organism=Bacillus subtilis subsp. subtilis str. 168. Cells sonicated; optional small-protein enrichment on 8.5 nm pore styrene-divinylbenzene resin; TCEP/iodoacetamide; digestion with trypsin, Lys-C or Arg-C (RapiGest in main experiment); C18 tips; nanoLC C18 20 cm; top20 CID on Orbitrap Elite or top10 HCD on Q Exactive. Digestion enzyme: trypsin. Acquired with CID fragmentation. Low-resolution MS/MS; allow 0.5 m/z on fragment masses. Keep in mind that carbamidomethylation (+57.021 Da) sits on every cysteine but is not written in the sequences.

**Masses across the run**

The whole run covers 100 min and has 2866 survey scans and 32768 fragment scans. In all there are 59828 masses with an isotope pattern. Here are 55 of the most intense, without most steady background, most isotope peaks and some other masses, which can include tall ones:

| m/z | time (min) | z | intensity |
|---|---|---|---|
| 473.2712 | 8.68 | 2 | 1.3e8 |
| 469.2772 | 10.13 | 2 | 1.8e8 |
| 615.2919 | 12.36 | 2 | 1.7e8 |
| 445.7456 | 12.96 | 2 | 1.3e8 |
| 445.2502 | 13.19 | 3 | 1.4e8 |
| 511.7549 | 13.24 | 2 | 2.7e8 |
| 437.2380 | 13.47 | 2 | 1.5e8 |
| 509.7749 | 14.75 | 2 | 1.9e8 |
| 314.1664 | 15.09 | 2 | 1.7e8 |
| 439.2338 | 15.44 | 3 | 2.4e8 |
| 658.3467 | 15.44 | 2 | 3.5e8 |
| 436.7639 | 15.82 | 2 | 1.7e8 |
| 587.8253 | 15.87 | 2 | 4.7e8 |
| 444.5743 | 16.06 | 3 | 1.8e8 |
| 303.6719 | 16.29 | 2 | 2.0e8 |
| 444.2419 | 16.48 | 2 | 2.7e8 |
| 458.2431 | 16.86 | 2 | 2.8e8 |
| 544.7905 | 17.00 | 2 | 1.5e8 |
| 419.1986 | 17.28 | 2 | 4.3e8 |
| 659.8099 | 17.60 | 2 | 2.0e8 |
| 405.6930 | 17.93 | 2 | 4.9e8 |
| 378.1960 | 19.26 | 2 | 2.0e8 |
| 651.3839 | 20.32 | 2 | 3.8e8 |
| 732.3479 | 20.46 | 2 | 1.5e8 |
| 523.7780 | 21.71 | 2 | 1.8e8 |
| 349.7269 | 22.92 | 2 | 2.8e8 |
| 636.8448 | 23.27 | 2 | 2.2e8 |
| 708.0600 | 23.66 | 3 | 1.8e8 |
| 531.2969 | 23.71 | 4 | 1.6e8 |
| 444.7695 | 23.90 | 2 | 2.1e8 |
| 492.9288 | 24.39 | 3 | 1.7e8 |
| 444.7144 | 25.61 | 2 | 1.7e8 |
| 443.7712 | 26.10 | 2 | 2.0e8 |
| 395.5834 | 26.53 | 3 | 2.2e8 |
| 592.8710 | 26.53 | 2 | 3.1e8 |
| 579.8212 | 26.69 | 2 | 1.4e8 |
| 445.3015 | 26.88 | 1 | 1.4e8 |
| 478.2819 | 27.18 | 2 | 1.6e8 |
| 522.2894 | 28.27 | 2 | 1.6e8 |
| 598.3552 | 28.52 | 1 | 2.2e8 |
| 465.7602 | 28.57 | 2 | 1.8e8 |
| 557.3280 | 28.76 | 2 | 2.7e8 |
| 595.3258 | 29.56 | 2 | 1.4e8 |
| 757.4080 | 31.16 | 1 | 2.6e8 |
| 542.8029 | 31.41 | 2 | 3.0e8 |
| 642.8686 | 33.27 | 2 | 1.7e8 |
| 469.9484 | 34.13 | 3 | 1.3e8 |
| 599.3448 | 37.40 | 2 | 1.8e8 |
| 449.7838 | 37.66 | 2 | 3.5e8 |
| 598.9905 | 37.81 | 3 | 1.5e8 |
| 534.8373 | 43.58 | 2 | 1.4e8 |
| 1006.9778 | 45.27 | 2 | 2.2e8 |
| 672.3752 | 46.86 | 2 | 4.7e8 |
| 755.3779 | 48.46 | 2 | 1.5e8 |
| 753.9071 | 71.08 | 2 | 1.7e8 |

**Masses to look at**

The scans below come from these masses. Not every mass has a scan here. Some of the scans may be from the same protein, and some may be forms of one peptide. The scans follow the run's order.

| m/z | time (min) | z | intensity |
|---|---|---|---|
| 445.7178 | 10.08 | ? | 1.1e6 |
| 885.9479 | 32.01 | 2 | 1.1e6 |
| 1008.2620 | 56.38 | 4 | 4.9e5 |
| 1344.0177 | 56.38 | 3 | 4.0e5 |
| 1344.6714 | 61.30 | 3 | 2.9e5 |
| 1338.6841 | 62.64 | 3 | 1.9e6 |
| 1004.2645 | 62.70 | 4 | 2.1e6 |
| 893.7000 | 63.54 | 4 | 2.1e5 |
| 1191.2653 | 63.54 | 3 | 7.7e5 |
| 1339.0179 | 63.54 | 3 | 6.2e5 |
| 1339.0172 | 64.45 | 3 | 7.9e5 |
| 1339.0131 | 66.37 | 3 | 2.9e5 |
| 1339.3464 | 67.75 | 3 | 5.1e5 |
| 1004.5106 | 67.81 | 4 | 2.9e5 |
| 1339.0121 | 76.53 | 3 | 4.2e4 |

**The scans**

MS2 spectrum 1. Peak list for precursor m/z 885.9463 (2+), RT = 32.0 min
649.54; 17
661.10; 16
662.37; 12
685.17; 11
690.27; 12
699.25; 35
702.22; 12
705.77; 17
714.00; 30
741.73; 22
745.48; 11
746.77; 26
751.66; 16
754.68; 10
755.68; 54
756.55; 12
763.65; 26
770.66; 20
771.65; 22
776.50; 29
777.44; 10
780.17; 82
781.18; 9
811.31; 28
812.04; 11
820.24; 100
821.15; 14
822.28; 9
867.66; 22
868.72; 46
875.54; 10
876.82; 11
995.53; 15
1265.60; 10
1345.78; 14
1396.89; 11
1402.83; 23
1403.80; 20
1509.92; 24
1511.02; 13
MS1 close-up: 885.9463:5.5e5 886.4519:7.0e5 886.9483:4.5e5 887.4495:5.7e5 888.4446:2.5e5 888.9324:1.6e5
Peak labels:
m/z 662.37: y_5
m/z 776.50: y_6 +N
m/z 875.54: y_7 +V
m/z 1345.78: y_13
m/z 1402.83: y_14 +G
m/z 702.22: y_14++
m/z 751.66: y_15++ +V
m/z 780.17: y_16++ +G
m/z 995.53: b_12
m/z 1396.89: b_15 +NRM
m/z 699.25: b_15++
m/z 1509.92: b_16 +I
m/z 755.68: b_16++
m/z 820.24: b_17++ +E
m/z 777.44: y_6 isotope
m/z 1403.80: y_14 isotope
m/z 1511.02: b_16 isotope
Best hit: VIGVGGGGNNAVNRMIEN 99%

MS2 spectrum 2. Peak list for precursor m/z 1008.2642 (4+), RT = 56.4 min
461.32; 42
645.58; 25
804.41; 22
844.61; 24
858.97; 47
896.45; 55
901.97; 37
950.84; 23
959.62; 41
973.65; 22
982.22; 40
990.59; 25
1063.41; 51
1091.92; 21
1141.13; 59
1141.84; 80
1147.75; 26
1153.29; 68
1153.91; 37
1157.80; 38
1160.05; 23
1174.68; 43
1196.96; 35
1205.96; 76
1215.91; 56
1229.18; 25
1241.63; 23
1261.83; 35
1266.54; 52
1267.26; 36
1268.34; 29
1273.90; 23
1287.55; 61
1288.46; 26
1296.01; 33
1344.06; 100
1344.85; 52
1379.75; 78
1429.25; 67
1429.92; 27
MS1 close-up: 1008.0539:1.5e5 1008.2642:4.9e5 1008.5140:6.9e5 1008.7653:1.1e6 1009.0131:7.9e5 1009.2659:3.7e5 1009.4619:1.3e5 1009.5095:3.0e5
Peak labels:
m/z 461.32: y_4
m/z 645.58: y_6 +AL
m/z 844.61: y_8 +AQ
m/z 959.62: y_9 +D
m/z 1174.68: y_11 +NT
m/z 896.45: b_11
m/z 1063.41: b_21++
m/z 1091.92: b_22++ +G
m/z 1141.13: b_23++ +V
m/z 1205.96: b_24++ +E
m/z 1287.55: b_25++ +Y
m/z 1344.06: b_26++ +I
Best hit: VIGVGGGGNNAVNRM[Oxidation]IENEVQGVEYIAVNTDAQALNLSK 90%

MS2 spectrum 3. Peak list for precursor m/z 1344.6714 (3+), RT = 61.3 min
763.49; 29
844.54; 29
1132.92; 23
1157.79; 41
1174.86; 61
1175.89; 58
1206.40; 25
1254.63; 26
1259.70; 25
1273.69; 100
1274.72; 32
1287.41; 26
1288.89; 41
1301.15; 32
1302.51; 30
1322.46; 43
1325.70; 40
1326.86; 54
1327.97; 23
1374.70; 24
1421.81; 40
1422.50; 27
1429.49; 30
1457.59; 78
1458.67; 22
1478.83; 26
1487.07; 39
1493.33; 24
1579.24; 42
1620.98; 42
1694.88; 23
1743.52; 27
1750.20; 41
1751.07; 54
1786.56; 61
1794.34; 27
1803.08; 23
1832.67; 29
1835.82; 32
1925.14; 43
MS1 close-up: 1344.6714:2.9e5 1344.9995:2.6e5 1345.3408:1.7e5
Peak labels:
m/z 844.54: y_8
m/z 1174.86: y_11 +NTD
m/z 1273.69: y_12 +V
m/z 1457.59: y_14 +IA
m/z 1620.98: y_15 +Y
m/z 1750.20: y_16 +E
m/z 1832.67: y_35++
m/z 763.49: b_16++
m/z 1487.07: b_29++
m/z 1786.56: b_35++
m/z 1274.72: y_12 isotope
m/z 1458.67: y_14 isotope
m/z 1751.07: y_16 isotope
Best hit: VIGVGGGGNNAVNRM[Oxidation]IEN[Deamidated]EVQ[Deamidated]GVEYIAVNTDAQALNLSK 15% or VIGVGGGGN[Deamidated]NAVNRM[Oxidation]IEN[Deamidated]EVQGVEYIAVNTDAQALNLSK 5% or VIGVGGGGNNAVN[Deamidated]RM[Oxidation]IEN[Deamidated]EVQGVEYIAVNTDAQALNLSK 5% or VIGVGGGGNN[Deamidated]AVNRM[Oxidation]IEN[Deamidated]EVQGVEYIAVNTDAQALNLSK 5% or another sequence or form 70%
The doubt is over which residue is modified.

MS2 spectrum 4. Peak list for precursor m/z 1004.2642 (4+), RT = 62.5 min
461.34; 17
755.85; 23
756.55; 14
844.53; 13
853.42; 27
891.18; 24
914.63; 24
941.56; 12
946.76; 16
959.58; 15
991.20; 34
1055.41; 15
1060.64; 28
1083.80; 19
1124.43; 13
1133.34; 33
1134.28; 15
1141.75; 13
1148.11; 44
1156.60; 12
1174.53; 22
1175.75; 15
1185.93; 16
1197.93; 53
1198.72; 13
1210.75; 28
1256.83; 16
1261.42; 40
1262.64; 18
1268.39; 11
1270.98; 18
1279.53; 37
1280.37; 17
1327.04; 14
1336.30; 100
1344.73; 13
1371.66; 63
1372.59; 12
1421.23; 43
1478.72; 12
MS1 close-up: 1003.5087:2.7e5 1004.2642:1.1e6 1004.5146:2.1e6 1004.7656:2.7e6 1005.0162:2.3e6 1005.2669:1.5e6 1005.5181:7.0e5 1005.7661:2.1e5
Relative to scan 2, this peptide measures about 16.00 Da lighter. The peaks in common include that scan's y_4, y_8, y_9 and y_11. Shifted by that mass, divided by the ion's charge: scan 2's b_21++ to 1055.41, b_22++ to 1083.80, b_23++ to 1133.34, b_24++ to 1197.93, b_25++ to 1279.53.
Peak labels:
m/z 461.34: y_4
m/z 844.53: y_8
m/z 959.58: y_9 +D
m/z 1060.64: y_10 +T
m/z 1174.53: y_11 +N
m/z 1344.73: y_13 +AV
m/z 1268.39: y_37+++
m/z 991.20: b_20++
m/z 1055.41: b_21++ +Q
m/z 1083.80: b_22++ +G
m/z 1133.34: b_23++ +V
m/z 1197.93: b_24++ +E
m/z 1279.53: b_25++ +Y
m/z 1371.66: b_27++ +IA
m/z 756.55: y_7-NH3
m/z 1156.60: y_11-H2O
m/z 941.56: b_19++ or y_9-H2O
Best hit: VIGVGGGGNNAVNRMIENEVQGVEYIAVNTDAQALNLSK 90%

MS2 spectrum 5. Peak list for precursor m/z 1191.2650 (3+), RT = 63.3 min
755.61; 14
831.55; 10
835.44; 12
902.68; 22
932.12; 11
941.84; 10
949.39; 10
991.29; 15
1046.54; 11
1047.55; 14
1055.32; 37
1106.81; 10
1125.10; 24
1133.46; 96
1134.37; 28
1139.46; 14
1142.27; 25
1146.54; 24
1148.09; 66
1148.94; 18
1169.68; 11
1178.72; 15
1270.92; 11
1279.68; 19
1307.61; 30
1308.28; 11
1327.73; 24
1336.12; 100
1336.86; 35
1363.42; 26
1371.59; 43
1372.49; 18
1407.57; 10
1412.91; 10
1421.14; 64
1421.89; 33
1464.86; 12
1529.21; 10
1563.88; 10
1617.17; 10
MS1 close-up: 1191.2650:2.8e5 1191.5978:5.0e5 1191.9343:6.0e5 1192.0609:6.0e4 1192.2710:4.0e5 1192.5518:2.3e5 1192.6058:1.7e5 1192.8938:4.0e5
Compared with scan 4, this peptide measures about 442.25 Da lighter. The peaks in common include that scan's b_20++, b_21++, b_23++ and b_27++. Shifted by that mass: scan 4's y_13 to 902.68 (y_9 here).
Peak labels:
m/z 831.55: y_8
m/z 902.68: y_9 +A
m/z 1178.72: y_11 +YI
m/z 1307.61: y_12 +E
m/z 755.61: b_16++
m/z 941.84: b_19++ +ENE
m/z 991.29: b_20++ +V
m/z 1055.32: b_21++ +Q
m/z 1133.46: b_23++ +GV
m/z 1336.12: b_26++ +EYI
m/z 1371.59: b_27++ +A
m/z 1421.14: b_28++ +V
Best hit: VIGVGGGGNNAVNRMIENEVQGVEYIAVNTDAQAL 90%

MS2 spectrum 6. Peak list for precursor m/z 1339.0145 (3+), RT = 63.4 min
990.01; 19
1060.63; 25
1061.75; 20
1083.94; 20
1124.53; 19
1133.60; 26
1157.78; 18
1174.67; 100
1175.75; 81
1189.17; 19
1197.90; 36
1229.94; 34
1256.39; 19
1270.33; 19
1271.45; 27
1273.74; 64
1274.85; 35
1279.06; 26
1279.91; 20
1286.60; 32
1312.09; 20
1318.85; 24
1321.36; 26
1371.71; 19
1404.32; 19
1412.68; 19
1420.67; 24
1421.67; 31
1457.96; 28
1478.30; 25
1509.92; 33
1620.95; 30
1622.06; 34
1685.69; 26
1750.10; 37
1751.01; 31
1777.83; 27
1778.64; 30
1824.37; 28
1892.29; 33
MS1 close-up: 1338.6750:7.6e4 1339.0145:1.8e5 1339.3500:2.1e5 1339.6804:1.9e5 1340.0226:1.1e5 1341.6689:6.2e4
Peak labels:
m/z 1060.63: y_10
m/z 1174.67: y_11 +N
m/z 1273.74: y_12 +V
m/z 1457.96: y_14 +IA
m/z 1620.95: y_15 +Y
m/z 1750.10: y_16 +E
m/z 1824.37: y_35++
m/z 1509.92: b_16
m/z 1083.94: b_22++
m/z 1133.60: b_23++ +V
m/z 1371.71: b_27++
m/z 1421.67: b_28++ +V
m/z 1478.30: b_29++ +N
m/z 1622.06: b_32++ +TDA
m/z 1777.83: b_35++ +QAL
m/z 1189.17: y_22++ or b_24-H2O++
m/z 1061.75: y_10 isotope
m/z 1175.75: y_11 isotope
m/z 1274.85: y_12 isotope
m/z 1751.01: y_16 isotope
Best hit: VIGVGGGGNNAVNRMIEN[Deamidated]EVQGVEYIAVNTDAQALNLSK 20% or VIGVGGGGNNAVNRMIENEVQ[Deamidated]GVEYIAVNTDAQALNLSK 20% or VIGVGGGGNNAVNR[Deamidated]MIENEVQGVEYIAVNTDAQALNLSK 10% or VIGVGGGGN[Deamidated]NAVNRMIENEVQGVEYIAVNTDAQALNLSK 10% or another sequence or form 40%
The doubt is over which residue is modified.

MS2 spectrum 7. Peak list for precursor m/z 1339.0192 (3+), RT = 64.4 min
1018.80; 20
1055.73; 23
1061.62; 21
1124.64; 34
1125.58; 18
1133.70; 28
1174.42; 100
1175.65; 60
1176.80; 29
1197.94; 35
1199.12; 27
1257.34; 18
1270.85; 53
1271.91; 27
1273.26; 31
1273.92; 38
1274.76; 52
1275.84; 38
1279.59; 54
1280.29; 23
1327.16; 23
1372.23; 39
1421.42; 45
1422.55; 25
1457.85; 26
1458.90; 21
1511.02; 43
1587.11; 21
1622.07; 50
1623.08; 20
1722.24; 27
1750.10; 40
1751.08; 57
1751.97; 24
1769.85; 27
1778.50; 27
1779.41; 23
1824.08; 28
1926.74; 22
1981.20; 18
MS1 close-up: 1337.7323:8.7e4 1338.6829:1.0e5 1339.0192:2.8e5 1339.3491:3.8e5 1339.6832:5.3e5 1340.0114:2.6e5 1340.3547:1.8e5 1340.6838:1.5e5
Peak labels: no ion series assigned
Best hit: no confident match

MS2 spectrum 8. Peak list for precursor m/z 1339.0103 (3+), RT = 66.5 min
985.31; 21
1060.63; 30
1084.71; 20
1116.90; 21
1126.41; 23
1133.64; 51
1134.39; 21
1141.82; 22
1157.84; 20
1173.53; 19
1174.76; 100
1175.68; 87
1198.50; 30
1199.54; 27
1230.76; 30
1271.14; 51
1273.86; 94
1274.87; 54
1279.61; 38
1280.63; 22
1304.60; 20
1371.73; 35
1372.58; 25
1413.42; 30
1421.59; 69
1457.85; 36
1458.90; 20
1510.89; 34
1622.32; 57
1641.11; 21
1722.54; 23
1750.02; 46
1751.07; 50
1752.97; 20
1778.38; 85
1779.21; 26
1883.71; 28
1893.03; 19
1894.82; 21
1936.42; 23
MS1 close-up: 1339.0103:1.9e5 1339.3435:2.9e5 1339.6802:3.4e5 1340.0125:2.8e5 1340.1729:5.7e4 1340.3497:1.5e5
Peak labels:
m/z 1060.63: y_10
m/z 1174.76: y_11 +N
m/z 1273.86: y_12 +V
m/z 1457.85: y_14 +IA
m/z 1750.02: y_16 +EY
m/z 1510.89: y_27++
m/z 1133.64: b_23++
m/z 1198.50: b_24++ +E
m/z 1279.61: b_25++ +Y
m/z 1371.73: b_27++ +IA
m/z 1421.59: b_28++ +V
m/z 1778.38: b_35++
m/z 1893.03: y_37-H2O++
m/z 1175.68: y_11 isotope
m/z 1274.87: y_12 isotope
m/z 1458.90: y_14 isotope
m/z 1751.07: y_16 isotope
Best hit: VIGVGGGGNNAVNRMIEN[Deamidated]EVQGVEYIAVNTDAQALNLSK 15% or VIGVGGGGNNAVNRMIENEVQ[Deamidated]GVEYIAVNTDAQALNLSK 15% or VIGVGGGGN[Deamidated]NAVNRMIENEVQGVEYIAVNTDAQALNLSK 5% or VIGVGGGGNNAVN[Deamidated]RMIENEVQGVEYIAVNTDAQALNLSK 5% or another sequence or form 60%
The doubt is over which residue is modified.

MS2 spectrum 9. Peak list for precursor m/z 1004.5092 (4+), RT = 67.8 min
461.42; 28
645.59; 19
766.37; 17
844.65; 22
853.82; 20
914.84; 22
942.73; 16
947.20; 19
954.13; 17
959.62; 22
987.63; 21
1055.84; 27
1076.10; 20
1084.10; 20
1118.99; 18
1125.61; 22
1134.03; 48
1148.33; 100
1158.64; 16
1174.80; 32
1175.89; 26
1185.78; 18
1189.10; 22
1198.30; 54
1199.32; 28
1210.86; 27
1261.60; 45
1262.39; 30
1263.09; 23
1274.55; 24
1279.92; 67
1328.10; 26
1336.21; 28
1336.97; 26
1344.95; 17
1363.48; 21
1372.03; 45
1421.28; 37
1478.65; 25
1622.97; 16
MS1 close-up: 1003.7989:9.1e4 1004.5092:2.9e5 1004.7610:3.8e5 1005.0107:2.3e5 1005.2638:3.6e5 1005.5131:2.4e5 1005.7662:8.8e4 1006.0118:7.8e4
Peak labels:
m/z 461.42: y_4
m/z 645.59: y_6 +AL
m/z 844.65: y_8 +AQ
m/z 959.62: y_9 +D
m/z 1174.80: y_11 +NT
m/z 1344.95: y_13 +AV
m/z 1055.84: b_21++
m/z 1084.10: b_22++ +G
m/z 1134.03: b_23++ +V
m/z 1198.30: b_24++ +E
m/z 1279.92: b_25++ +Y
m/z 1336.21: b_26++ +I
m/z 1372.03: b_27++ +A
m/z 1421.28: b_28++ +V
m/z 1478.65: b_29++ +N
m/z 1189.10: y_22++ or b_24-H2O++
m/z 1175.89: y_11 isotope
Best hit: VIGVGGGGNNAVNRMIEN[Deamidated]EVQGVEYIAVNTDAQALNLSK 20% or VIGVGGGGNNAVNRMIENEVQ[Deamidated]GVEYIAVNTDAQALNLSK 15% or VIGVGGGGNNAVN[Deamidated]RMIENEVQGVEYIAVNTDAQALNLSK 10% or VIGVGGGGNNAVNR[Deamidated]MIENEVQGVEYIAVNTDAQALNLSK 10% or another sequence or form 45%
The doubt is over which residue is modified.

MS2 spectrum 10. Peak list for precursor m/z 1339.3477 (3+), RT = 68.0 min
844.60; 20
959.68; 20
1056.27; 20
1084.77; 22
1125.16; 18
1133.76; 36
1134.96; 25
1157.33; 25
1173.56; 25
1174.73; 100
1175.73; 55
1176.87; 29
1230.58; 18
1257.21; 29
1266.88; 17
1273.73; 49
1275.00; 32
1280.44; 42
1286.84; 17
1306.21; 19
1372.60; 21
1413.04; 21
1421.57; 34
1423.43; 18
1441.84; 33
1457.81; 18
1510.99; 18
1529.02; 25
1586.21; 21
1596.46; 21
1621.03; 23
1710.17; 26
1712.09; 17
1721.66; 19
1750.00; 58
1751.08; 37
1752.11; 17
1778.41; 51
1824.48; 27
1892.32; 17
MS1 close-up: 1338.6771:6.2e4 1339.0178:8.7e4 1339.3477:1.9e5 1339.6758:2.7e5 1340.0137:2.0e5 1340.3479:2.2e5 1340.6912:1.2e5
Peak labels:
m/z 844.60: y_8
m/z 959.68: y_9 +D
m/z 1174.73: y_11 +NT
m/z 1273.73: y_12 +V
m/z 1457.81: y_14 +IA
m/z 1621.03: y_15 +Y
m/z 1750.00: y_16 +E
m/z 1596.46: y_29++
m/z 1824.48: y_35++
m/z 1056.27: b_21++
m/z 1084.77: b_22++ +G
m/z 1280.44: b_25++ +VEY
m/z 1372.60: b_27++ +IA
m/z 1421.57: b_28++ +V
m/z 1778.41: b_35++
m/z 1892.32: b_37++ +NL
m/z 1125.16: b_23-H2O++
m/z 1413.04: b_28-H2O++
m/z 1175.73: y_11 isotope
m/z 1751.08: y_16 isotope
Best hit: VIGVGGGGNNAVNRMIEN[Deamidated]EVQ[Deamidated]GVEYIAVNTDAQALNLSK 10% or VIGVGGGGNNAVN[Deamidated]RMIEN[Deamidated]EVQGVEYIAVNTDAQALNLSK 10% or VIGVGGGGNNAVNR[Deamidated]MIEN[Deamidated]EVQGVEYIAVNTDAQALNLSK 10% or VIGVGGGGNNAVN[Deamidated]RMIENEVQ[Deamidated]GVEYIAVNTDAQALNLSK 10% or another sequence or form 60%
The doubt is over which residue is modified.

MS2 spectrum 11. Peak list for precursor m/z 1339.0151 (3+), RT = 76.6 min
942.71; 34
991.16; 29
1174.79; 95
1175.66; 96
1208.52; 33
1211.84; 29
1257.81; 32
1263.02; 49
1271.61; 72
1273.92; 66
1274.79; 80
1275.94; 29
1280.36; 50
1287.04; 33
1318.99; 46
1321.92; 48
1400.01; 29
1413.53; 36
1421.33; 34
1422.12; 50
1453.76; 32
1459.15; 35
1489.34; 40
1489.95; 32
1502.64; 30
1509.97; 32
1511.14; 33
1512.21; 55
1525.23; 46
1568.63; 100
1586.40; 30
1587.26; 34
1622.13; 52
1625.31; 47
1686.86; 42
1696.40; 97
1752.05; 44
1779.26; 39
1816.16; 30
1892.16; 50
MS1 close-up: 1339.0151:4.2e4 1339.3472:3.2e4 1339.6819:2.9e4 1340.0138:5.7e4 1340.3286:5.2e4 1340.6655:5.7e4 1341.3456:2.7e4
Peak labels:
m/z 1175.66: y_11
m/z 1274.79: y_12 +V
m/z 1459.15: y_14 +IA
m/z 1453.76: y_26++
m/z 1511.14: y_27++ +N
m/z 1509.97: b_16
m/z 991.16: b_20++
m/z 1586.40: b_31++
m/z 1622.13: y_15 or b_32++
m/z 1275.94: y_12 isotope
Best hit: VIGVGGGGNNAVNRMIENEVQGVEYIAVN[Deamidated]TDAQALNLSK 10% or VIGVGGGGNNAVNRMIENEVQGVEYIAVNTDAQALN[Deamidated]LSK 10% or VIGVGGGGNNAVNRMIENEVQGVEYIAVNTDAQ[Deamidated]ALNLSK 5% or another sequence or form 75%
The doubt is over which residue is modified.

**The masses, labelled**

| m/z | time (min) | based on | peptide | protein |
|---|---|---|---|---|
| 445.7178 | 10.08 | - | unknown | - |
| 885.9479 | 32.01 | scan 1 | VIGVGGGGNNAVNRMIEN | ftsZ |
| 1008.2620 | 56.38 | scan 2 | VIGVGGGGNNAVNRM[Oxidation]IENEVQGVEYIAVNTDAQALNLSK | ftsZ |
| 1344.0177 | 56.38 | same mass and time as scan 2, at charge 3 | VIGVGGGGNNAVNRM[Oxidation]IENEVQGVEYIAVNTDAQALNLSK | ftsZ |
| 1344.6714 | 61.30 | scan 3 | VIGVGGGGNNAVNRM[Oxidation]IEN[Deamidated]EVQ[Deamidated]GVEYIAVNTDAQALNLSK (only a guess) | ftsZ, if the peptide is right |
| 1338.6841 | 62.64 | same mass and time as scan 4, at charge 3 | VIGVGGGGNNAVNRMIENEVQGVEYIAVNTDAQALNLSK | ftsZ |
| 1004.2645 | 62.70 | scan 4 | VIGVGGGGNNAVNRMIENEVQGVEYIAVNTDAQALNLSK | ftsZ |
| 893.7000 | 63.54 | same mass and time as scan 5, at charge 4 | VIGVGGGGNNAVNRMIENEVQGVEYIAVNTDAQAL | ftsZ |
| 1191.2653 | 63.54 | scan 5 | VIGVGGGGNNAVNRMIENEVQGVEYIAVNTDAQAL | ftsZ |
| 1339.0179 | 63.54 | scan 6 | VIGVGGGGNNAVNRMIEN[Deamidated]EVQGVEYIAVNTDAQALNLSK (only a guess) | ftsZ, if the peptide is right |
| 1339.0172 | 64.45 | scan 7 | unknown | - |
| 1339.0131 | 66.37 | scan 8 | VIGVGGGGNNAVNRMIEN[Deamidated]EVQGVEYIAVNTDAQALNLSK (only a guess) | ftsZ, if the peptide is right |
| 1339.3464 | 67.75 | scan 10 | VIGVGGGGNNAVNRMIEN[Deamidated]EVQ[Deamidated]GVEYIAVNTDAQALNLSK (only a guess) | ftsZ, if the peptide is right |
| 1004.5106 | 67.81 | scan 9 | VIGVGGGGNNAVNRMIEN[Deamidated]EVQGVEYIAVNTDAQALNLSK (only a guess) | ftsZ, if the peptide is right |
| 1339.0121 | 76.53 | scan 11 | VIGVGGGGNNAVNRMIENEVQGVEYIAVN[Deamidated]TDAQALNLSK (only a guess) | ftsZ, if the peptide is right |

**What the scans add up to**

- Scans 1, 2, 4 and 5: 3 peptides of Cell division protein FtsZ (ftsZ, P17865). These scans cover residues 16-54 of its 382 residues. Scans 3, 6, 8, 9, 10 and 11 may belong here too.